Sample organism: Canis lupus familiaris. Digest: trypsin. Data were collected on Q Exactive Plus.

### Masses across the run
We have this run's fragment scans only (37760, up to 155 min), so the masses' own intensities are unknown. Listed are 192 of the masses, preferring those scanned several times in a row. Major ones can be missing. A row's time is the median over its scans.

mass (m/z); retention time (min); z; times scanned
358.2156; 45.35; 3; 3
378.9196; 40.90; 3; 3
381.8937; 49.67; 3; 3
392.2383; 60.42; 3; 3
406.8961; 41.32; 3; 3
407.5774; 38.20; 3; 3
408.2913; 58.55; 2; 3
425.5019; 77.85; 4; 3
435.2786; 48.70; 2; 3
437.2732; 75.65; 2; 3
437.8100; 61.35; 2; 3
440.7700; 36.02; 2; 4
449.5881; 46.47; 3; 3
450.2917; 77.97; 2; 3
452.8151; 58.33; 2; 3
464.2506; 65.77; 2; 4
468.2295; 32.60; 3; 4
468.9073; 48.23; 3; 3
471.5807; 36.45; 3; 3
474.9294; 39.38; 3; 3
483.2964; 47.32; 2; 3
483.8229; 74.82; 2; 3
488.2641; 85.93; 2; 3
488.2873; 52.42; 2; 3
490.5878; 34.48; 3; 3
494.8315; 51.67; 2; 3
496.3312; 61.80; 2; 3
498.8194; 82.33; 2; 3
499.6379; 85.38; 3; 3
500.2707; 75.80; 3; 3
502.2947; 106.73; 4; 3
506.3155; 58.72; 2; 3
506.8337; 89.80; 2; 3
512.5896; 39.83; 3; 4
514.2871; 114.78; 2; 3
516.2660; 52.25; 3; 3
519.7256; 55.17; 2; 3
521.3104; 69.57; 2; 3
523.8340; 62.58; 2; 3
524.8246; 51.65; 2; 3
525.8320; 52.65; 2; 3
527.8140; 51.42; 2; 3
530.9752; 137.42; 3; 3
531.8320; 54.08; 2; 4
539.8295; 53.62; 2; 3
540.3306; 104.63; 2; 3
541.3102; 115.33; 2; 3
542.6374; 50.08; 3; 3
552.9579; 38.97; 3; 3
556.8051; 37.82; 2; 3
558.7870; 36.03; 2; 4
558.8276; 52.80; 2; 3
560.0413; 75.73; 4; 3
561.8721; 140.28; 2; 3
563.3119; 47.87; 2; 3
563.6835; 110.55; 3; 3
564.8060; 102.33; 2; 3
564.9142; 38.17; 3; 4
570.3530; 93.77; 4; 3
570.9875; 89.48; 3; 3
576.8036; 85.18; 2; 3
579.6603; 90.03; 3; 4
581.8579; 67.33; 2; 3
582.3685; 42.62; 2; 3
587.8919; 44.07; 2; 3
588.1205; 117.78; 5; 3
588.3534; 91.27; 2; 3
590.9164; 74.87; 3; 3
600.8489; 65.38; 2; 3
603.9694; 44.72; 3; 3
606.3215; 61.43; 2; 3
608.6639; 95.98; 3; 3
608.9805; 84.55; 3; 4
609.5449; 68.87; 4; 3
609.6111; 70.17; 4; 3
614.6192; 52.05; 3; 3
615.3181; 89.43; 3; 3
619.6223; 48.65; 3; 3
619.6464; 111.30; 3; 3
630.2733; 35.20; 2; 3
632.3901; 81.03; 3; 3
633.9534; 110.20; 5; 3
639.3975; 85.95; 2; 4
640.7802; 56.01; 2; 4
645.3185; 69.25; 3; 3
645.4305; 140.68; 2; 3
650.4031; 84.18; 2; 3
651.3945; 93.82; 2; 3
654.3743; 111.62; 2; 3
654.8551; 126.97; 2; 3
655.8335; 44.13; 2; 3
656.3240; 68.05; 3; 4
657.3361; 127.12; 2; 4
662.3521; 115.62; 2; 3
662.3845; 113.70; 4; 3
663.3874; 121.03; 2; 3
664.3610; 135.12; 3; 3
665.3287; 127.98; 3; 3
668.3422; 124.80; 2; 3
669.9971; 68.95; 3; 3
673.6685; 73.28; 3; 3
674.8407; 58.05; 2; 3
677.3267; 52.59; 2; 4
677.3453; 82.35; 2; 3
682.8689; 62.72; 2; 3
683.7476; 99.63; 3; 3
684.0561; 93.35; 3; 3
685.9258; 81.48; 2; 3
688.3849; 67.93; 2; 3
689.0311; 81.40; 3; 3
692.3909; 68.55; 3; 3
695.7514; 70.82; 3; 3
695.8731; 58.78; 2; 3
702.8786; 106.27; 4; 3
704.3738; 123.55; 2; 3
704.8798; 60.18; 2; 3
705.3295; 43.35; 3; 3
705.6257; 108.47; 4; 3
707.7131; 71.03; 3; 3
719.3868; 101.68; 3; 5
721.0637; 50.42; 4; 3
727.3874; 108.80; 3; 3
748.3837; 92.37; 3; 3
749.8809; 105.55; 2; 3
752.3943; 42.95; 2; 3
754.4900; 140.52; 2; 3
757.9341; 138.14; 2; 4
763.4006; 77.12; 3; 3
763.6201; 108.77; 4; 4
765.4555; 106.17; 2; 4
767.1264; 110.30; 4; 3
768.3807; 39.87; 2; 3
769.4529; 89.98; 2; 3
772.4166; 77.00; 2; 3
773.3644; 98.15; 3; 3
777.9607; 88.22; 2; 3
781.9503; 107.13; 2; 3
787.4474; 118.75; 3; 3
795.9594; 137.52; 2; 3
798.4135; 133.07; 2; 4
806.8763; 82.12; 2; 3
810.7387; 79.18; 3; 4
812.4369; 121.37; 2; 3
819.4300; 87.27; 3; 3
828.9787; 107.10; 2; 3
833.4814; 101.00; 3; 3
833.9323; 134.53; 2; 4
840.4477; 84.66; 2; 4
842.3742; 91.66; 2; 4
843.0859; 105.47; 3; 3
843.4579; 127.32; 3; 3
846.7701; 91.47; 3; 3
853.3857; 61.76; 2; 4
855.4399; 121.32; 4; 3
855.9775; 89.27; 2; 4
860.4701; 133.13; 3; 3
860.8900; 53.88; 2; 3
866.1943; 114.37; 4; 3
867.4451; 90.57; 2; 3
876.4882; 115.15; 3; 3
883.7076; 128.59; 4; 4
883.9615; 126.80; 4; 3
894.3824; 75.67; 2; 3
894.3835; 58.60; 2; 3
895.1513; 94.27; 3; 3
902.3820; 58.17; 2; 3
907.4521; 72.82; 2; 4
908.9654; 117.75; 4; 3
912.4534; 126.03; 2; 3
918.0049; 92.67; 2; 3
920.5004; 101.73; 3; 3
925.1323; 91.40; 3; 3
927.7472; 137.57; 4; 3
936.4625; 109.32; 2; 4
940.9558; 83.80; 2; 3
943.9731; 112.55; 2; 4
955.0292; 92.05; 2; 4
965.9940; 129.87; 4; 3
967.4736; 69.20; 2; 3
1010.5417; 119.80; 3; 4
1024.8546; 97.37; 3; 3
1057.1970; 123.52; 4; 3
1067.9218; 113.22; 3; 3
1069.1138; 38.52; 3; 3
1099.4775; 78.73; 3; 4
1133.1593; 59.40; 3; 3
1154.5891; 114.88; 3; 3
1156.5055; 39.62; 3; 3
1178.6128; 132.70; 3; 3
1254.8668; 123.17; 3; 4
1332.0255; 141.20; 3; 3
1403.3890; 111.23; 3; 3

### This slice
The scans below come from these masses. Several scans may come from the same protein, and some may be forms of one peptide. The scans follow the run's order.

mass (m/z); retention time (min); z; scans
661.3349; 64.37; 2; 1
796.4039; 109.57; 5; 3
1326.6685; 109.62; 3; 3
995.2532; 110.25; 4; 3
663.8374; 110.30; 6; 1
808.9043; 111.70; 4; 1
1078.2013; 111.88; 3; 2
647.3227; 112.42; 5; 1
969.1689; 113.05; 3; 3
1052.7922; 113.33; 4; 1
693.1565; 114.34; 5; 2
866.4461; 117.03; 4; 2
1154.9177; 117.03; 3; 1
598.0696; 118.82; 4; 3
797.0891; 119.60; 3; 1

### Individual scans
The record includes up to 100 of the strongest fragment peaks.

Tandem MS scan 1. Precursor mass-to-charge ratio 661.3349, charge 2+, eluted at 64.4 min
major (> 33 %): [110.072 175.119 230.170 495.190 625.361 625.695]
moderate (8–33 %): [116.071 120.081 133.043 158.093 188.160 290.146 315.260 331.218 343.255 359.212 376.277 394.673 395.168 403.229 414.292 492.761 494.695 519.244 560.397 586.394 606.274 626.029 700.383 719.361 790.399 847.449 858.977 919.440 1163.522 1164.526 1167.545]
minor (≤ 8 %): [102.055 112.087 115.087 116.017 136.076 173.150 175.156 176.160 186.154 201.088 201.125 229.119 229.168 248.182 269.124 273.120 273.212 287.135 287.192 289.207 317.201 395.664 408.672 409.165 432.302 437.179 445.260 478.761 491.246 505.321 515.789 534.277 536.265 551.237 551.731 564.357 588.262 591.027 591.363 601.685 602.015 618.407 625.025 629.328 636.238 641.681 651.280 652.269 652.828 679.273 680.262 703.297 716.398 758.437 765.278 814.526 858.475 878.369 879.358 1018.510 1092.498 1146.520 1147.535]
Explained peaks: {"102.055": "E immonium", "112.087": "R-NH3 immonium", "133.043": "C(cam) immonium", "158.093": "y1-NH3", "175.119": "y1", "230.170": "intact tag", "287.135": "y2-NH3", "289.207": "a1", "317.201": "b1", "403.229": "y3", "588.262": "b3-H2O", "606.274": "b3", "652.828": "p-NH3++", "716.398": "y6", "719.361": "b4", "790.399": "b5", "919.440": "b6", "1018.510": "b7", "1147.535": "b8"}
Sequence: [TMT6plex]-SQ[Deamidated]C[Carbamidomethyl]LAEVER
P(correct): 0.98

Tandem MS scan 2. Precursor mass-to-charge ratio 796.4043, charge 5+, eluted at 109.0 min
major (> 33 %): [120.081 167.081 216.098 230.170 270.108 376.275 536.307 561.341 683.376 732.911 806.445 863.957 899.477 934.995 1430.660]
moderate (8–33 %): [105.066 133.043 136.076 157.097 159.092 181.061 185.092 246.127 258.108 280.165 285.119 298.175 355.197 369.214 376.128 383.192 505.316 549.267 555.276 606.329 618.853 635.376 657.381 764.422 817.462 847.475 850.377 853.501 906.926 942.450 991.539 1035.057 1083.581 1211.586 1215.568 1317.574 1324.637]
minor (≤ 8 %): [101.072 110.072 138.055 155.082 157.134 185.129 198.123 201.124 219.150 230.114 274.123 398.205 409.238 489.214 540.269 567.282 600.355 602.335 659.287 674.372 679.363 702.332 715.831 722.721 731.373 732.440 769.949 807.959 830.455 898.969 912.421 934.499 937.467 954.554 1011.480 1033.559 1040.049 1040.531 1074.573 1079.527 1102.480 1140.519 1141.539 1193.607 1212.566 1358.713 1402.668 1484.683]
Explained peaks: {"101.072": "Q immonium", "120.081": "F immonium", "133.043": "C(cam) immonium", "155.082": "int(PG)", "157.097": "int(PS-CO)", "157.134": "int(LA-CO)", "167.081": "int(PS-H2O)", "185.092": "int(PS)", "185.129": "int(LA)", "201.124": "int(SL)", "216.098": "b2", "230.170": "intact tag", "246.127": "int(C[Carbamidomethyl]L-CO)", "258.108": "int(AAD)", "270.108": "int(PGD)", "274.123": "int(C[Carbamidomethyl]L)", "280.165": "int(LPS-H2O)", "298.175": "int(LPS)", "369.214": "int(PSLA)", "376.128": "b3", "376.275": "y1", "383.192": "int(LPGD)", "489.214": "b4", "536.307": "y2", "555.276": "int(PSLAAD)", "561.341": "y5++", "602.335": "int(EDK[TMT6plex])", "618.853": "y6++", "635.376": "y3", "659.287": "b11++", "674.372": "y7-H2O++", "683.376": "y7++", "715.831": "b12++", "722.721": "y15+++", "731.373": "int(EDK[TMT6plex]E)", "732.911": "y8++", "764.422": "y4", "806.445": "y9++", "850.377": "b15++", "863.957": "y10++", "899.477": "y11++", "906.926": "b16++", "934.995": "y12++", "991.539": "y13++", "1035.057": "y14++", "1074.573": "y15-H2O++", "1083.581": "y15++", "1317.574": "b11", "1402.668": "a12", "1430.660": "b12"}
Sequence: SQC[Carbamidomethyl]LAEVERDELPGDLPSLAADFVEDK[TMT6plex]EVC[Carbamidomethyl]K[TMT6plex]
P(correct): 0.99

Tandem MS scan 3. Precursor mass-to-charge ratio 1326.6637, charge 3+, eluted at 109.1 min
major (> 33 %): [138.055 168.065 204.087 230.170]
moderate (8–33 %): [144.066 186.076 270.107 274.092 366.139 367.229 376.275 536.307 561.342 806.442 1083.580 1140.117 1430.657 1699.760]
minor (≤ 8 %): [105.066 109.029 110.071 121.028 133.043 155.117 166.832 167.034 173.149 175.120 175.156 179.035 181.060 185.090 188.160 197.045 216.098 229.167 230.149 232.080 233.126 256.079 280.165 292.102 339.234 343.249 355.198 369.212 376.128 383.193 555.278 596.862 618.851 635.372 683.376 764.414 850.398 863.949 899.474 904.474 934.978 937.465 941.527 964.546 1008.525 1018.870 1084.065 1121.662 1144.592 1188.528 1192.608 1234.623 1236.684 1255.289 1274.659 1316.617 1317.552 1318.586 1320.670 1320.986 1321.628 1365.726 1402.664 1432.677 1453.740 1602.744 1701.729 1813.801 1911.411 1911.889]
The same neutral mass as scan 2, in a different charge state and at about the same time. Shared peaks include scan 2's y5++, y6++, y7++, y9++, y10++, y11++, y12++ and y15++.
Explained peaks: {"133.043": "C(cam) immonium", "216.098": "b2", "230.170": "intact tag", "270.107": "int(PGD)", "369.212": "int(PSLA)", "376.128": "b3", "376.275": "y1", "383.193": "int(LPGD)", "536.307": "y2", "555.278": "int(PSLAAD)", "561.342": "y5++", "618.851": "y6++", "635.372": "y3", "683.376": "y7++", "764.414": "y4", "806.442": "y9++", "850.398": "b15++", "863.949": "y10++", "899.474": "y11++", "934.978": "y12++", "1083.580": "y15++", "1121.662": "y5", "1140.117": "y16++", "1188.528": "b10", "1236.684": "y6", "1274.659": "y19++", "1317.552": "b11", "1320.670": "p-H2O+++", "1320.986": "p-NH3+++", "1365.726": "y7", "1402.664": "a12", "1430.657": "b12", "1699.760": "b15"}
Sequence: SQC[Carbamidomethyl]LAEVERDELPGDLPSLAADFVEDK[TMT6plex]EVC[Carbamidomethyl]K[TMT6plex]
P(correct): 0.99

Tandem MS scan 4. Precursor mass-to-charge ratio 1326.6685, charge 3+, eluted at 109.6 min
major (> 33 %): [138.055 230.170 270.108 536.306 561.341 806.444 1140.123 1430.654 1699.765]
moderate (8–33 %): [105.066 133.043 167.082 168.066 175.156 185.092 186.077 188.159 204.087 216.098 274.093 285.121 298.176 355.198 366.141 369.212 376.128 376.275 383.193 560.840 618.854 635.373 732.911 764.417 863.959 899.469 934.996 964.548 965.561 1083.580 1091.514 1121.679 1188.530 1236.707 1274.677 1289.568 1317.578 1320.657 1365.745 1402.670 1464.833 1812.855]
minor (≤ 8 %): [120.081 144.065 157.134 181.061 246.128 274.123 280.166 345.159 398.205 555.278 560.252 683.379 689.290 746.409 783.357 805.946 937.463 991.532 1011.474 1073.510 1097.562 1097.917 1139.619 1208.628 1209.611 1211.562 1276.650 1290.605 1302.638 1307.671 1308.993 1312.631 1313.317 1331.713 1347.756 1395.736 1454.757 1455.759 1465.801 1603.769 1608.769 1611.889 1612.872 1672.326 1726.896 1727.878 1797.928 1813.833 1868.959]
Same neutral mass as scan 2, in a different charge state. The peaks in common include scan 2's y7++, y8++, y9++, y10++, y11++, y12++, y13++ and y15++.
Explained peaks: {"120.081": "F immonium", "133.043": "C(cam) immonium", "167.082": "int(PS-H2O)", "185.092": "int(PS)", "216.098": "b2", "230.170": "intact tag", "246.128": "int(C[Carbamidomethyl]L-CO)", "270.108": "int(PGD)", "274.123": "int(C[Carbamidomethyl]L)", "280.166": "int(LPS-H2O)", "298.176": "int(LPS)", "345.159": "int(C[Carbamidomethyl]LA)", "369.212": "int(PSLA)", "376.128": "b3", "376.275": "y1", "383.193": "int(LPGD)", "536.306": "y2", "555.278": "int(PSLAAD)", "560.252": "b5", "561.341": "y5++", "618.854": "y6++", "635.373": "y3", "683.379": "y7++", "689.290": "b6", "732.911": "y8++", "746.409": "y4-H2O", "764.417": "y4", "806.444": "y9++", "863.959": "y10++", "899.469": "y11++", "934.996": "y12++", "991.532": "y13++", "1073.510": "b9", "1083.580": "y15++", "1121.679": "y5", "1140.123": "y16++", "1188.530": "b10", "1236.707": "y6", "1274.677": "y19++", "1317.578": "b11", "1320.657": "p-H2O+++", "1347.756": "y7-H2O", "1365.745": "y7", "1395.736": "y21++", "1402.670": "a12", "1430.654": "b12", "1464.833": "y8", "1611.889": "y9", "1672.326": "b28++", "1699.765": "b15", "1726.896": "y10", "1797.928": "y11", "1812.855": "b16", "1868.959": "y12"}
Sequence: SQC[Carbamidomethyl]LAEVERDELPGDLPSLAADFVEDK[TMT6plex]EVC[Carbamidomethyl]K[TMT6plex]
P(correct): 0.99

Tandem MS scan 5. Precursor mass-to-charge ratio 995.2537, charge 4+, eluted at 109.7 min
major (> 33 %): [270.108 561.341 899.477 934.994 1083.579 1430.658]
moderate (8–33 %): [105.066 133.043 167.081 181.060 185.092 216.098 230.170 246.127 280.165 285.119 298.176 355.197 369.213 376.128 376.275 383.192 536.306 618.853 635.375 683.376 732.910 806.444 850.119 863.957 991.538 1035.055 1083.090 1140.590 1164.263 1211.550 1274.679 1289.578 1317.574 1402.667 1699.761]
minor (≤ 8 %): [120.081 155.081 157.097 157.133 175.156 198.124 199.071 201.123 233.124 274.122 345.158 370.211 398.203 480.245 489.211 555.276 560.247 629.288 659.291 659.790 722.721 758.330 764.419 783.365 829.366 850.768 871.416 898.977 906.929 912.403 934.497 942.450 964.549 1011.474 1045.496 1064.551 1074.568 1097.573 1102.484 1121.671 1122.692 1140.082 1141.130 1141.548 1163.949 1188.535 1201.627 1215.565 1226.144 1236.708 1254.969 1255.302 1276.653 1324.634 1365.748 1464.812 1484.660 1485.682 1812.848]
Same neutral mass as scan 2, in a different charge state. The peaks in common include scan 2's y9++, y10++, y11++, y12++, y13++, y14++, y15++ and y15+++.
Explained peaks: {"120.081": "F immonium", "133.043": "C(cam) immonium", "155.081": "int(PG)", "157.097": "int(PS-CO)", "167.081": "int(PS-H2O)", "185.092": "int(PS)", "199.071": "b2-NH3", "201.123": "int(SL)", "216.098": "b2", "230.170": "intact tag", "246.127": "int(C[Carbamidomethyl]L-CO)", "270.108": "int(PGD)", "274.122": "int(C[Carbamidomethyl]L)", "280.165": "int(LPS-H2O)", "298.176": "int(LPS)", "345.158": "int(C[Carbamidomethyl]LA)", "369.213": "int(PSLA)", "376.128": "b3", "376.275": "y1", "383.192": "int(LPGD)", "480.245": "int(PGDLP)", "489.211": "b4", "536.306": "y2", "555.276": "int(PSLAAD)", "560.247": "b5", "561.341": "y5++", "618.853": "y6++", "635.375": "y3", "659.291": "b11++", "659.790": "b11++ isotope", "683.376": "y7++", "722.721": "y15+++", "732.910": "y8++", "764.419": "y4", "806.444": "y9++", "850.119": "y19+++", "863.957": "y10++", "899.477": "y11++", "906.929": "b16++", "934.994": "y12++", "991.538": "y13++", "1035.055": "y14++", "1074.568": "y15-H2O++", "1083.579": "y15++", "1121.671": "y5", "1188.535": "b10", "1201.627": "y28+++", "1226.144": "y18++", "1236.708": "y6", "1254.969": "y29+++", "1255.302": "y29+++ isotope", "1274.679": "y19++", "1289.578": "a11", "1317.574": "b11", "1365.748": "y7", "1402.667": "a12", "1430.658": "b12", "1464.812": "y8", "1699.761": "b15", "1812.848": "b16"}
Sequence: SQC[Carbamidomethyl]LAEVERDELPGDLPSLAADFVEDK[TMT6plex]EVC[Carbamidomethyl]K[TMT6plex]
P(correct): 0.99

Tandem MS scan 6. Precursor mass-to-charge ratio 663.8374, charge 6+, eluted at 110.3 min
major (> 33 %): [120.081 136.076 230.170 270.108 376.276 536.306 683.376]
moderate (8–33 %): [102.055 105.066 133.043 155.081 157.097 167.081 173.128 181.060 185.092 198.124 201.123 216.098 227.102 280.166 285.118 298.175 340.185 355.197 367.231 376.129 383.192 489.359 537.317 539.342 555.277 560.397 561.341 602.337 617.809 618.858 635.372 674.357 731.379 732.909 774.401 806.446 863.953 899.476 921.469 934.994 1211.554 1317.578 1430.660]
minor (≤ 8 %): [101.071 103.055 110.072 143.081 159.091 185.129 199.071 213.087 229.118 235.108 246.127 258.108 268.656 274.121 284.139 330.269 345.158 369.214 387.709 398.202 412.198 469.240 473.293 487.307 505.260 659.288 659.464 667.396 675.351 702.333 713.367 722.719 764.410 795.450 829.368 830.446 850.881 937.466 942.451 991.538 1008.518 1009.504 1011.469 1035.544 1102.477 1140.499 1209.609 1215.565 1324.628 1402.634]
Same neutral mass as scan 4, at another charge. The peaks in common include scan 4's y6++, y7++, y8++, y9++, y10++, y11++, y12++ and y13++.
Explained peaks: {"101.071": "Q immonium", "102.055": "E immonium", "120.081": "F immonium", "133.043": "C(cam) immonium", "199.071": "b2-NH3", "216.098": "b2", "230.170": "intact tag", "258.108": "int(AAD)", "268.656": "y2++", "270.108": "int(PGD)", "280.166": "int(LPS-H2O)", "298.175": "int(LPS)", "340.185": "int(ELP)", "345.158": "int(C[Carbamidomethyl]LA)", "369.214": "int(PSLA)", "376.129": "b3", "376.276": "y1", "383.192": "int(LPGD)", "536.306": "y2", "555.277": "int(PSLAAD)", "561.341": "y5++", "602.337": "int(EDK[TMT6plex])", "618.858": "y6++", "635.372": "y3", "659.288": "b11++", "683.376": "y7++", "722.719": "y15+++", "731.379": "int(EDK[TMT6plex]E)", "732.909": "y8++", "764.410": "y4", "806.446": "y9++", "863.953": "y10++", "899.476": "y11++", "934.994": "y12++", "991.538": "y13++", "1317.578": "b11", "1430.660": "b12"}
Sequence: SQC[Carbamidomethyl]LAEVERDELPGDLPSLAADFVEDK[TMT6plex]EVC[Carbamidomethyl]K[TMT6plex]
P(correct): 0.99

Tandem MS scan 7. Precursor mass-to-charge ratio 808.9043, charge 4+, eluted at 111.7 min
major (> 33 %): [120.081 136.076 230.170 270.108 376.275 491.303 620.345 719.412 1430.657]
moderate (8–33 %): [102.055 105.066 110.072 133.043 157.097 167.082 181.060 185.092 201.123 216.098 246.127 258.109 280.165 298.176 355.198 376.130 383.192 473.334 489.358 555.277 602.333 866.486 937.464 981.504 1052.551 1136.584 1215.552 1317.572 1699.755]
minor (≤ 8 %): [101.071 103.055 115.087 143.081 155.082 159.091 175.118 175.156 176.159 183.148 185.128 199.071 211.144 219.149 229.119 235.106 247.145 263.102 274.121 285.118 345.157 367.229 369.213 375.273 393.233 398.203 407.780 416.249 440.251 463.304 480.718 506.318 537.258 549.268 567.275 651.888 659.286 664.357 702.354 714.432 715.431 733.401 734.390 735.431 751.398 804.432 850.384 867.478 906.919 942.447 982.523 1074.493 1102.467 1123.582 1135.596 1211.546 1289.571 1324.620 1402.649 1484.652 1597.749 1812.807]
Relative to scan 3, the neutral mass is about 745.38 Da lighter. The peaks in common include that scan's b2, b3, b11, b12, b15, b15++ and y1. Shifted by that mass: scan 3's y6 to 491.303 (y2 here), y7 to 620.345 (y3 here).
Explained peaks: {"101.071": "Q immonium", "102.055": "E immonium", "115.087": "int(AA-CO)", "120.081": "F immonium", "133.043": "C(cam) immonium", "143.081": "int(AA)", "155.082": "int(PG)", "157.097": "int(PS-CO)", "167.082": "int(PS-H2O)", "183.148": "int(LP-CO)", "185.092": "int(PS)", "185.128": "int(LA)", "199.071": "b2-NH3", "201.123": "int(SL)", "211.144": "int(LP)", "216.098": "b2", "219.149": "int(FV-CO)", "229.119": "int(EV)", "230.170": "intact tag", "235.106": "int(DF-CO)", "246.127": "int(C[Carbamidomethyl]L-CO)", "247.145": "int(FV)", "258.109": "int(AAD)", "263.102": "int(DF)", "270.108": "int(PGD)", "274.121": "int(C[Carbamidomethyl]L)", "280.165": "int(LPS-H2O)", "298.176": "int(LPS)", "345.157": "int(C[Carbamidomethyl]LA)", "369.213": "int(PSLA)", "376.130": "b3", "376.275": "y1", "383.192": "int(LPGD)", "440.251": "int(PSLAA)", "491.303": "y2", "537.258": "b9++", "555.277": "int(PSLAAD)", "567.275": "int(PGDLPS)", "602.333": "y3-H2O", "620.345": "y3", "659.286": "b11++", "719.412": "y4", "850.384": "b15++", "866.486": "y5", "906.919": "b16++", "981.504": "y6", "1052.551": "y7", "1123.582": "y8", "1289.571": "a11", "1317.572": "b11", "1430.657": "b12", "1699.755": "b15"}
Sequence: SQC[Carbamidomethyl]LAEVERDELPGDLPSLAADFVEDK[TMT6plex]
P(correct): 0.99

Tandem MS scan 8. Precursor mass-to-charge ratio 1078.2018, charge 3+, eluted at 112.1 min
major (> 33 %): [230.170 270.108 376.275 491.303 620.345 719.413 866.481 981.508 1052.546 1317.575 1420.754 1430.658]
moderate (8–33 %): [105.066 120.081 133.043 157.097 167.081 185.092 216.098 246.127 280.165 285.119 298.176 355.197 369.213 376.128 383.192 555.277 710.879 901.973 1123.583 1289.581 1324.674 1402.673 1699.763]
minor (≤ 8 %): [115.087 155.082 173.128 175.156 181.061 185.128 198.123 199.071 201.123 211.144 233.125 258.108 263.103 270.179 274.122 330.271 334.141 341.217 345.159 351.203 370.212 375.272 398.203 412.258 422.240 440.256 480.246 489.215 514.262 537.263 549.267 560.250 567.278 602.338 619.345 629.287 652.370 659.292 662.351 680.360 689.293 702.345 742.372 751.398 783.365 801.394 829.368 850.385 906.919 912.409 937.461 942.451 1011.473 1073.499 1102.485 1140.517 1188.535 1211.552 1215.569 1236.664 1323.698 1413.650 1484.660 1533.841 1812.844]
The same neutral mass as scan 7, at another charge and at about the same time. Recurring here: scan 7's y1, y2, y3, y4, y5, y6, y7 and y8.
Explained peaks: {"120.081": "F immonium", "133.043": "C(cam) immonium", "155.082": "int(PG)", "157.097": "int(PS-CO)", "167.081": "int(PS-H2O)", "173.128": "int(SL-CO)", "185.092": "int(PS)", "185.128": "int(LA)", "199.071": "b2-NH3", "201.123": "int(SL)", "211.144": "int(LP)", "216.098": "b2", "230.170": "intact tag", "246.127": "int(C[Carbamidomethyl]L-CO)", "258.108": "int(AAD)", "263.103": "int(DF)", "270.108": "int(PGD)", "274.122": "int(C[Carbamidomethyl]L)", "280.165": "int(LPS-H2O)", "298.176": "int(LPS)", "334.141": "int(ADF)", "345.159": "int(C[Carbamidomethyl]LA)", "351.203": "y4-H2O++", "369.213": "int(PSLA)", "376.128": "b3", "376.275": "y1", "383.192": "int(LPGD)", "480.246": "int(PGDLP)", "489.215": "b4", "491.303": "y2", "514.262": "int(EVER)", "555.277": "int(PSLAAD)", "560.250": "b5", "567.278": "int(PGDLPS)", "602.338": "y3-H2O", "620.345": "y3", "659.292": "b11++", "662.351": "y10++", "689.293": "b6", "710.879": "y11++", "719.413": "y4", "850.385": "b15++", "866.481": "y5", "901.973": "y15++", "906.919": "b16++", "981.508": "y6", "1052.546": "y7", "1073.499": "b9", "1123.583": "y8", "1188.535": "b10", "1236.664": "y9", "1289.581": "a11", "1317.575": "b11", "1323.698": "y10", "1420.754": "y11", "1430.658": "b12", "1533.841": "y12", "1699.763": "b15", "1812.844": "b16"}
Sequence: SQC[Carbamidomethyl]LAEVERDELPGDLPSLAADFVEDK[TMT6plex]
P(correct): 0.99

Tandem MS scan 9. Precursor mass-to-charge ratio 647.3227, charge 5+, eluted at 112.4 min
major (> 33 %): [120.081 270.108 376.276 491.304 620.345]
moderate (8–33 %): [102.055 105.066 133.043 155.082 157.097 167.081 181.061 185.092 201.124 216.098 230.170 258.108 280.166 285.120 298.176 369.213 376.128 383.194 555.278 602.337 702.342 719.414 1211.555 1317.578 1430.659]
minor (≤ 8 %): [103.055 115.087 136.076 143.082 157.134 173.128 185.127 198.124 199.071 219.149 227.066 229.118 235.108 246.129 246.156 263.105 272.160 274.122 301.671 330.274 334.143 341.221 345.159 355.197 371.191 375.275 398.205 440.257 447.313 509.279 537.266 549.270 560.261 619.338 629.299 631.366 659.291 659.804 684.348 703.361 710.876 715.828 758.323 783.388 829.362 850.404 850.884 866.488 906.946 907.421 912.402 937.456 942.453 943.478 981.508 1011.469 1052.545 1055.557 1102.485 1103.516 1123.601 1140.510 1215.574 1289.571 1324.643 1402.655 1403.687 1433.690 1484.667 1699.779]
Same neutral mass as scan 8, in a different charge state and at about the same time. Recurring here: scan 8's y1, y2, y3, y4, y5, y6, y7 and y11++.
Explained peaks: {"102.055": "E immonium", "115.087": "int(AA-CO)", "120.081": "F immonium", "133.043": "C(cam) immonium", "143.082": "int(AA)", "155.082": "int(PG)", "157.097": "int(PS-CO)", "157.134": "int(LA-CO)", "167.081": "int(PS-H2O)", "173.128": "int(SL-CO)", "185.092": "int(PS)", "185.127": "int(LA)", "199.071": "b2-NH3", "201.124": "int(SL)", "216.098": "b2", "229.118": "int(EV)", "230.170": "intact tag", "235.108": "int(DF-CO)", "246.129": "int(C[Carbamidomethyl]L-CO)", "246.156": "y2++", "258.108": "int(AAD)", "263.105": "int(DF)", "270.108": "int(PGD)", "272.160": "int(SLA)", "274.122": "int(C[Carbamidomethyl]L)", "280.166": "int(LPS-H2O)", "298.176": "int(LPS)", "301.671": "y3-H2O++", "345.159": "int(C[Carbamidomethyl]LA)", "369.213": "int(PSLA)", "371.191": "int(LAAD)", "376.128": "b3", "376.276": "y1", "383.194": "int(LPGD)", "491.304": "y2", "555.278": "int(PSLAAD)", "602.337": "y3-H2O", "620.345": "y3", "659.291": "b11++", "710.876": "y11++", "715.828": "b12++", "719.414": "y4", "866.488": "y5", "981.508": "y6", "1052.545": "y7", "1317.578": "b11", "1402.655": "a12", "1430.659": "b12", "1699.779": "b15"}
Sequence: SQC[Carbamidomethyl]LAEVERDELPGDLPSLAADFVEDK[TMT6plex]
P(correct): 0.99

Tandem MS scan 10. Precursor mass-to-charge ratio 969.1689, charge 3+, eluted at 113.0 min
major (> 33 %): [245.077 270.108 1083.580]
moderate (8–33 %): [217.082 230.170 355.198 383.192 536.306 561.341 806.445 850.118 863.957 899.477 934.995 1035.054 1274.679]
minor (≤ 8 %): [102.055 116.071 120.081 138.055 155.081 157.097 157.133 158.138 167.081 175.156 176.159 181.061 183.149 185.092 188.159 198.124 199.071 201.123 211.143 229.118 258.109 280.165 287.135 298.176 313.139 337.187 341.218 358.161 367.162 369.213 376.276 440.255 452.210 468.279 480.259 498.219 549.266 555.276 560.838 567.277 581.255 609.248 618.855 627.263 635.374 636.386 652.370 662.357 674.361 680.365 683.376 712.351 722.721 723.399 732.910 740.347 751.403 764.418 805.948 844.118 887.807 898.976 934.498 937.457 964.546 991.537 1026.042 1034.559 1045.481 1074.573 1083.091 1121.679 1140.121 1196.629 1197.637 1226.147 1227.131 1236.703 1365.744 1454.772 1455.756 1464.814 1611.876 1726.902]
Against scan 3, the neutral mass is about 1072.48 Da lighter. Shared peaks include that scan's y7++, y9++, y10++, y11++, y12++, y15++, y16++ and y19++. Moved by the same mass: scan 3's b15 to 627.263 (b6 here).
Explained peaks: {"102.055": "E immonium", "120.081": "F immonium", "155.081": "int(PG)", "157.097": "int(PS-CO)", "167.081": "int(PS-H2O)", "183.149": "int(LP-CO)", "185.092": "int(PS)", "201.123": "int(SL)", "211.143": "int(LP)", "217.082": "a2", "229.118": "int(DL)", "230.170": "intact tag", "245.077": "b2", "258.109": "int(AAD)", "270.108": "int(PGD)", "280.165": "int(LPS-H2O)", "298.176": "int(LPS)", "358.161": "b3", "369.213": "int(PSLA)", "376.276": "y1", "383.192": "int(LPGD)", "536.306": "y2", "555.276": "int(PSLAAD)", "561.341": "y5++", "567.277": "int(PGDLPS)", "609.248": "b6-H2O", "618.855": "y6++", "627.263": "b6", "635.374": "y3", "683.376": "y7++", "712.351": "a7", "732.910": "y8++", "740.347": "b7", "764.418": "y4", "806.445": "y9++", "850.118": "y19+++", "863.957": "y10++", "887.807": "y20+++", "899.477": "y11++", "934.995": "y12++", "991.537": "y13++", "1026.042": "y14-H2O++", "1035.054": "y14++", "1074.573": "y15-H2O++", "1083.580": "y15++", "1121.679": "y5", "1140.121": "y16++", "1197.637": "y17++", "1226.147": "y18++", "1236.703": "y6", "1274.679": "y19++", "1365.744": "y7", "1464.814": "y8", "1611.876": "y9", "1726.902": "y10"}
Sequence: DELPGDLPSLAADFVEDK[TMT6plex]EVC[Carbamidomethyl]K[TMT6plex]
P(correct): 0.99

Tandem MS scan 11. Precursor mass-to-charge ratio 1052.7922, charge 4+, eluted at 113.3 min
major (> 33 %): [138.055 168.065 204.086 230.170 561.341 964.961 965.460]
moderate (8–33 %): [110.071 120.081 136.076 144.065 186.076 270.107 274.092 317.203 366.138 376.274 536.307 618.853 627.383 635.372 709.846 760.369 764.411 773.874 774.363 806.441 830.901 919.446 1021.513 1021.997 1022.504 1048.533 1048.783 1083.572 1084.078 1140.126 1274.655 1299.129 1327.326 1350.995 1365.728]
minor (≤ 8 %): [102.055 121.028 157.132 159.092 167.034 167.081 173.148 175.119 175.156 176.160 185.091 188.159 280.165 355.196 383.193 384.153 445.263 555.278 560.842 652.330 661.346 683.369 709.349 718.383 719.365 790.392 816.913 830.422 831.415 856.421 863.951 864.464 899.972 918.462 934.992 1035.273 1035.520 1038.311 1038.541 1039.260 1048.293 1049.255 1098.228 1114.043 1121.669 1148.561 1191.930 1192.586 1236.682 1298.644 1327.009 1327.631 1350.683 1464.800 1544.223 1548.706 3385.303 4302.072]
Compared with scan 5, this peptide measures about 230.15 Da heavier. Shared peaks include scan 5's y7, y7++, y8, y9++, y10++, y12++, y15++ and y19++. Moved by the same mass, divided by the ion's charge: that scan's b4 to 719.365, b5 to 790.392, b11++ to 774.363, b16++ to 1021.997.
Explained peaks: {"102.055": "E immonium", "120.081": "F immonium", "230.170": "intact tag", "270.107": "int(PGD)", "317.203": "b1", "376.274": "y1", "383.193": "int(LPGD)", "536.307": "y2", "555.278": "int(PSLAAD)", "561.341": "y5++", "618.853": "y6++", "635.372": "y3", "652.330": "b9++", "683.369": "y7++", "709.846": "b10++", "719.365": "b4", "764.411": "y4", "774.363": "b11++", "790.392": "b5", "806.441": "y9++", "830.901": "b12++", "863.951": "y10++", "919.446": "b6", "934.992": "y12++", "965.460": "b15++", "1021.997": "b16++", "1022.504": "b16++ isotope", "1048.293": "p-H2O++++", "1048.533": "p-NH3++++", "1048.783": "p-NH3++++ isotope", "1083.572": "y15++", "1084.078": "y15++ isotope", "1114.043": "b18++", "1121.669": "y5", "1140.126": "y16++", "1191.930": "b28+++", "1236.682": "y6", "1274.655": "y19++", "1299.129": "b22++", "1365.728": "y7", "1464.800": "y8", "1544.223": "b26++"}
Sequence: [TMT6plex]-SQ[Deamidated]C[Carbamidomethyl]LAEVERDELPGDLPSLAADFVEDK[TMT6plex]EVC[Carbamidomethyl]K[TMT6plex]
P(correct): 0.65

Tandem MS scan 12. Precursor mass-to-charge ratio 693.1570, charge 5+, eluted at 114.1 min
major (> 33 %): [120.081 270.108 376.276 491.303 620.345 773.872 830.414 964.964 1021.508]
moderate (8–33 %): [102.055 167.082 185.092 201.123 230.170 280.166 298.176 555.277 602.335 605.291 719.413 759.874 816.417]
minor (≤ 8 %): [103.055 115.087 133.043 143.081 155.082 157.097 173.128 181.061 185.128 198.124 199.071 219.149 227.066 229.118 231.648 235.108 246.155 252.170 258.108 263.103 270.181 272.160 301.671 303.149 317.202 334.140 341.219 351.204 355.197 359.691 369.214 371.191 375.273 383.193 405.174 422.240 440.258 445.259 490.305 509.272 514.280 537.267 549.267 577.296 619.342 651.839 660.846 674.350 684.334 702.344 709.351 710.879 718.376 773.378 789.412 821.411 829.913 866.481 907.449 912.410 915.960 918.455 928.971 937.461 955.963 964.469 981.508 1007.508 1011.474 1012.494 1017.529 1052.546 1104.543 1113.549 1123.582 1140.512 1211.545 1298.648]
Compared with scan 7, this peptide measures about 229.16 Da heavier. Recurring here: that scan's y1, y2, y3, y4, y5, y6, y7 and y8. Moved by the same mass, divided by the ion's charge: that scan's b2 to 445.259, b3 to 605.291, b9++ to 651.839, b11++ to 773.872, b15++ to 964.964.
Explained peaks: {"102.055": "E immonium", "115.087": "int(AA-CO)", "120.081": "F immonium", "133.043": "C(cam) immonium", "143.081": "int(AA)", "155.082": "int(PG)", "157.097": "int(PS-CO)", "167.082": "int(PS-H2O)", "173.128": "int(SL-CO)", "185.092": "int(PS)", "185.128": "int(LA)", "201.123": "int(SL)", "229.118": "int(EV)", "230.170": "intact tag", "235.108": "int(DF-CO)", "246.155": "y2++", "258.108": "int(AAD)", "263.103": "int(DF)", "270.108": "int(PGD)", "272.160": "int(SLA)", "280.166": "int(LPS-H2O)", "298.176": "int(LPS)", "301.671": "y3-H2O++", "317.202": "b1", "334.140": "int(ADF)", "351.204": "y4-H2O++", "369.214": "int(PSLA)", "371.191": "int(LAAD)", "376.276": "y1", "383.193": "int(LPGD)", "405.174": "int(AADF)", "445.259": "b2", "491.303": "y2", "555.277": "int(PSLAAD)", "577.296": "a3", "602.335": "y3-H2O", "605.291": "b3", "620.345": "y3", "651.839": "b9++", "709.351": "b10++", "710.879": "y11++", "718.376": "b4", "719.413": "y4", "773.872": "b11++", "789.412": "b5", "816.417": "y13-NH3++", "821.411": "b12-H2O++", "830.414": "b12++", "866.481": "y5", "907.449": "b14++", "918.455": "b6", "955.963": "b15-H2O++", "964.964": "b15++", "981.508": "y6", "1012.494": "b16-H2O++", "1017.529": "b7", "1021.508": "b16++", "1052.546": "y7", "1104.543": "b18-H2O++", "1113.549": "b18++", "1123.582": "y8", "1298.648": "b22++"}
Sequence: [TMT6plex]-SQC[Carbamidomethyl]LAEVERDELPGDLPSLAADFVEDK[TMT6plex]
P(correct): 0.99

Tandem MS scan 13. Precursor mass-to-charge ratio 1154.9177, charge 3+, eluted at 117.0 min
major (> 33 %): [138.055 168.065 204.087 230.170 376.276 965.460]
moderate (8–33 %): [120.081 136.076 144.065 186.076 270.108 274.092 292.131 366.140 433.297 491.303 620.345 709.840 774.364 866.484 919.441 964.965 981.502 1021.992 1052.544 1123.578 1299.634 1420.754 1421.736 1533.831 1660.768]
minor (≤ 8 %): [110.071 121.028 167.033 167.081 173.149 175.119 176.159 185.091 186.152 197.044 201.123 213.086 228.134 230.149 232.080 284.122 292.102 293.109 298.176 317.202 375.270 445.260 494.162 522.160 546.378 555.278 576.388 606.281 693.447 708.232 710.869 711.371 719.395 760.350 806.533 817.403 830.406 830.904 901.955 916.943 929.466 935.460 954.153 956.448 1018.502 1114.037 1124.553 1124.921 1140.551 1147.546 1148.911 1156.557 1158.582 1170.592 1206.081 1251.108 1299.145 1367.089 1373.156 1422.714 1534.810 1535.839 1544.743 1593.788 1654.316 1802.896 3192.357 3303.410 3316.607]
Compared with scan 12, the neutral mass is about 0.98 Da heavier. Shared peaks include scan 12's y1, y2, y3, y5, y6, y7, y8 and y11++. Moved by the same mass, divided by the ion's charge: that scan's b3 to 606.281, b6 to 919.441, b7 to 1018.502, b10++ to 709.840, b11++ to 774.364.
Explained peaks: {"120.081": "F immonium", "230.170": "intact tag", "270.108": "int(PGD)", "298.176": "int(LPS)", "317.202": "b1", "376.276": "y1", "491.303": "y2", "555.278": "int(PSLAAD)", "606.281": "b3", "620.345": "y3", "709.840": "b10++", "710.869": "y11++", "711.371": "y11++ isotope", "774.364": "b11++", "830.904": "b12++", "866.484": "y5", "901.955": "y15++", "919.441": "b6", "956.448": "b15-H2O++", "965.460": "b15++", "981.502": "y6", "1018.502": "b7", "1021.992": "b16++", "1052.544": "y7", "1114.037": "b18++", "1123.578": "y8", "1147.546": "b8", "1148.911": "p-H2O+++", "1158.582": "y19++", "1170.592": "b19++", "1206.081": "b20++", "1299.145": "b22++", "1420.754": "y11", "1533.831": "y12"}
Sequence: [TMT6plex]-SQ[Deamidated]C[Carbamidomethyl]LAEVERDELPGDLPSLAADFVEDK[TMT6plex]
P(correct): 0.70

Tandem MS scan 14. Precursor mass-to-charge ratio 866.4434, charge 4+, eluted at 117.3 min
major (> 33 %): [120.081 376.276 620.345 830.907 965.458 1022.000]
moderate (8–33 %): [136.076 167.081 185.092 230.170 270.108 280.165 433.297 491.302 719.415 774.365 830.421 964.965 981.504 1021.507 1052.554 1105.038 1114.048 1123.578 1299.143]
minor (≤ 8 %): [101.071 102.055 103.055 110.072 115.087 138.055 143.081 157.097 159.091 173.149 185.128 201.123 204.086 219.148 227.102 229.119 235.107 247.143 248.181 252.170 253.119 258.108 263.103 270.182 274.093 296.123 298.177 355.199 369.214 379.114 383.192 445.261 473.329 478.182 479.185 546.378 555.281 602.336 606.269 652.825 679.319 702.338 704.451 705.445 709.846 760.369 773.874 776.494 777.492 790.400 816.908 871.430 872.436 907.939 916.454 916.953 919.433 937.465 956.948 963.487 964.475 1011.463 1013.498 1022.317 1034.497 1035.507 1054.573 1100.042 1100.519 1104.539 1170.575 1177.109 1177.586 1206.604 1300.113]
Compared with scan 12, this peptide measures about 1.00 Da heavier. The peaks in common include that scan's y1, y2, y3, y4, y6, y7 and y8. Shifted by that mass, divided by the ion's charge: that scan's b5 to 790.400, b6 to 919.433, b10++ to 709.846, b11++ to 774.365, b12++ to 830.907.
Explained peaks: {"102.055": "E immonium", "115.087": "int(AA-CO)", "120.081": "F immonium", "143.081": "int(AA)", "157.097": "int(PS-CO)", "167.081": "int(PS-H2O)", "185.092": "int(PS)", "185.128": "int(LA)", "201.123": "int(SL)", "219.148": "int(FV-CO)", "229.119": "int(EV)", "230.170": "intact tag", "235.107": "int(DF-CO)", "247.143": "int(FV)", "258.108": "int(AAD)", "263.103": "int(DF)", "270.108": "int(PGD)", "280.165": "int(LPS-H2O)", "298.177": "int(LPS)", "369.214": "int(PSLA)", "376.276": "y1", "383.192": "int(LPGD)", "491.302": "y2", "555.281": "int(PSLAAD)", "602.336": "y3-H2O", "606.269": "b3", "620.345": "y3", "702.338": "b4-NH3", "709.846": "b10++", "719.415": "y4", "774.365": "b11++", "790.400": "b5", "830.907": "b12++", "907.939": "b14++", "919.433": "b6", "956.948": "b15-NH3++", "963.487": "y6-H2O", "964.475": "y6-NH3", "965.458": "b15++", "981.504": "y6", "1013.498": "b16-NH3++", "1022.000": "b16++", "1035.507": "y7-NH3", "1052.554": "y7", "1105.038": "b18-H2O++", "1114.048": "b18++", "1123.578": "y8", "1170.575": "b19++", "1299.143": "b22++"}
Sequence: [TMT6plex]-SQ[Deamidated]C[Carbamidomethyl]LAEVERDELPGDLPSLAADFVEDK[TMT6plex]
P(correct): 0.90

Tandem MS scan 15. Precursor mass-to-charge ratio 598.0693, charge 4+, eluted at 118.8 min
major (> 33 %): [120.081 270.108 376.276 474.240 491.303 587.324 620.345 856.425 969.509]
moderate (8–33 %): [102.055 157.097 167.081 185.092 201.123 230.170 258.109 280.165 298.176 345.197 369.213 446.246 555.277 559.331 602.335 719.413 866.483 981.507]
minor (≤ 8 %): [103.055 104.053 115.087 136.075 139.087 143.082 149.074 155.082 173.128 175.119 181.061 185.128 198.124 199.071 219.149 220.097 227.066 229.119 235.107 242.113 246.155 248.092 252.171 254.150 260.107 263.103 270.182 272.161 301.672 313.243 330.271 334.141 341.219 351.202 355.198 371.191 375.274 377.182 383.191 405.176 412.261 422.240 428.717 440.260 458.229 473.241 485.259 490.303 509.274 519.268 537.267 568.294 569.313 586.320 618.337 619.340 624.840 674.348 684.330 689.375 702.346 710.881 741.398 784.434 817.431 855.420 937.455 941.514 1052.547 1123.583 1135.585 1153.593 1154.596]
Relative to scan 9, this peptide measures about 843.33 Da lighter. Shared peaks include scan 9's y2, y2++, y3, y4, y5, y6, y7 and y11++. Moved by the same mass: scan 9's b11 to 474.240 (b2 here), b12 to 587.324 (b3 here).
Explained peaks: {"102.055": "E immonium", "115.087": "int(AA-CO)", "120.081": "F immonium", "143.082": "int(AA)", "155.082": "int(PG)", "157.097": "int(PS-CO)", "167.081": "int(PS-H2O)", "173.128": "int(SL-CO)", "185.092": "int(PS)", "185.128": "int(LA)", "201.123": "int(SL)", "229.119": "int(DL)", "230.170": "intact tag", "235.107": "int(DF-CO)", "246.155": "y2++", "254.150": "int(SLA-H2O)", "258.109": "int(AAD)", "263.103": "int(DF)", "270.108": "int(PGD)", "272.161": "int(SLA)", "280.165": "int(LPS-H2O)", "298.176": "int(LPS)", "301.672": "y3-H2O++", "334.141": "int(ADF)", "345.197": "b1", "351.202": "y4-H2O++", "369.213": "int(PSLA)", "371.191": "int(LAAD)", "376.276": "y1", "383.191": "int(LPGD)", "405.176": "int(AADF)", "446.246": "a2", "474.240": "b2", "491.303": "y2", "555.277": "int(PSLAAD)", "559.331": "a3", "569.313": "b3-H2O", "587.324": "b3", "602.335": "y3-H2O", "620.345": "y3", "710.881": "y11++", "719.413": "y4", "741.398": "b5", "856.425": "b6", "866.483": "y5", "941.514": "a7", "969.509": "b7", "981.507": "y6", "1052.547": "y7", "1123.583": "y8", "1135.585": "b9-H2O", "1153.593": "b9", "1154.596": "b9 isotope"}
Sequence: [TMT6plex]-DELPGDLPSLAADFVEDK[TMT6plex]
P(correct): 0.99

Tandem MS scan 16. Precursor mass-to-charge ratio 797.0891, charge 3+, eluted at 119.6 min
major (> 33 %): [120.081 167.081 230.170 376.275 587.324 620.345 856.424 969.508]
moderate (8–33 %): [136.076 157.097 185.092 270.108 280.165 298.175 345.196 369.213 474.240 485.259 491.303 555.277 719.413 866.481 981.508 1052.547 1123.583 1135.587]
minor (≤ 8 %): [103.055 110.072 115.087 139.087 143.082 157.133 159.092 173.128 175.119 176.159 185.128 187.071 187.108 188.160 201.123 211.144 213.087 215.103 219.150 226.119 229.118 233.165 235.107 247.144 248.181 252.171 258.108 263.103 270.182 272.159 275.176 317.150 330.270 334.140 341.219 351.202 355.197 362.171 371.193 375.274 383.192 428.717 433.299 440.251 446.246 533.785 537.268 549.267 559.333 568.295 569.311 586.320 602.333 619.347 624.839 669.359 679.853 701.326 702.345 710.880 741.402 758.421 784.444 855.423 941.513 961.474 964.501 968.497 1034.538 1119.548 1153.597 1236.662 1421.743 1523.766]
The same neutral mass as scan 15, in a different charge state. Recurring here: scan 15's y2, y3, y4, y5, y6, y7, y8 and y11++.
Explained peaks: {"115.087": "int(AA-CO)", "120.081": "F immonium", "143.082": "int(AA)", "157.097": "int(PS-CO)", "157.133": "int(LA-CO)", "167.081": "int(PS-H2O)", "173.128": "int(SL-CO)", "185.092": "int(PS)", "185.128": "int(LA)", "187.071": "int(AD)", "201.123": "int(SL)", "211.144": "int(LP)", "219.150": "int(FV-CO)", "229.118": "int(DL)", "230.170": "intact tag", "235.107": "int(DF-CO)", "247.144": "int(FV)", "258.108": "int(AAD)", "263.103": "int(DF)", "270.108": "int(PGD)", "272.159": "int(SLA)", "280.165": "int(LPS-H2O)", "298.175": "int(LPS)", "334.140": "int(ADF)", "345.196": "b1", "351.202": "y4-H2O++", "362.171": "int(DFV)", "369.213": "int(PSLA)", "371.193": "int(LAAD)", "376.275": "y1", "383.192": "int(LPGD)", "440.251": "int(PSLAA)", "446.246": "a2", "474.240": "b2", "491.303": "y2", "555.277": "int(PSLAAD)", "559.333": "a3", "569.311": "b3-H2O", "587.324": "b3", "602.333": "y3-H2O", "620.345": "y3", "710.880": "y11++", "719.413": "y4", "741.402": "b5", "758.421": "y12-H2O++", "856.424": "b6", "866.481": "y5", "941.513": "a7", "969.508": "b7", "981.508": "y6", "1034.538": "y7-H2O", "1052.547": "y7", "1123.583": "y8", "1135.587": "b9-H2O", "1153.597": "b9", "1236.662": "y9", "1523.766": "b13"}
Sequence: [TMT6plex]-DELPGDLPSLAADFVEDK[TMT6plex]
P(correct): 0.99

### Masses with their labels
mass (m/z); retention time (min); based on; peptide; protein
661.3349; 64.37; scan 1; [TMT6plex]-SQ[Deamidated]C[Carbamidomethyl]LAEVER; ALB
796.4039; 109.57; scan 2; SQC[Carbamidomethyl]LAEVERDELPGDLPSLAADFVEDK[TMT6plex]EVC[Carbamidomethyl]K[TMT6plex]; ALB
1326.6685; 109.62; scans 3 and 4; SQC[Carbamidomethyl]LAEVERDELPGDLPSLAADFVEDK[TMT6plex]EVC[Carbamidomethyl]K[TMT6plex]; ALB
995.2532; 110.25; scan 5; SQC[Carbamidomethyl]LAEVERDELPGDLPSLAADFVEDK[TMT6plex]EVC[Carbamidomethyl]K[TMT6plex]; ALB
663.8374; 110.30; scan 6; SQC[Carbamidomethyl]LAEVERDELPGDLPSLAADFVEDK[TMT6plex]EVC[Carbamidomethyl]K[TMT6plex]; ALB
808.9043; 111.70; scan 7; SQC[Carbamidomethyl]LAEVERDELPGDLPSLAADFVEDK[TMT6plex]; ALB
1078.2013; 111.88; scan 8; SQC[Carbamidomethyl]LAEVERDELPGDLPSLAADFVEDK[TMT6plex]; ALB
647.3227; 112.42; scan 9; SQC[Carbamidomethyl]LAEVERDELPGDLPSLAADFVEDK[TMT6plex]; ALB
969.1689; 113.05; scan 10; DELPGDLPSLAADFVEDK[TMT6plex]EVC[Carbamidomethyl]K[TMT6plex]; ALB
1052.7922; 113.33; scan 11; [TMT6plex]-SQ[Deamidated]C[Carbamidomethyl]LAEVERDELPGDLPSLAADFVEDK[TMT6plex]EVC[Carbamidomethyl]K[TMT6plex] (uncertain); ALB, if the peptide is right
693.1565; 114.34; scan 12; [TMT6plex]-SQC[Carbamidomethyl]LAEVERDELPGDLPSLAADFVEDK[TMT6plex]; ALB
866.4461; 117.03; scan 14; [TMT6plex]-SQ[Deamidated]C[Carbamidomethyl]LAEVERDELPGDLPSLAADFVEDK[TMT6plex]; ALB
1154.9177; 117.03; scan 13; [TMT6plex]-SQ[Deamidated]C[Carbamidomethyl]LAEVERDELPGDLPSLAADFVEDK[TMT6plex] (uncertain); ALB, if the peptide is right
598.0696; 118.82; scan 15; [TMT6plex]-DELPGDLPSLAADFVEDK[TMT6plex]; ALB
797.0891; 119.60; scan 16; [TMT6plex]-DELPGDLPSLAADFVEDK[TMT6plex]; ALB

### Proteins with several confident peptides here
- Scans 1, 2, 3, 4, 5, 6, 7, 8, 9, 10, 12, 14, 15 and 16: 5 peptides of Albumin (ALB, P49822). These scans cover residues 311-341 of its 608 residues. Scans 11 and 13 may belong here too.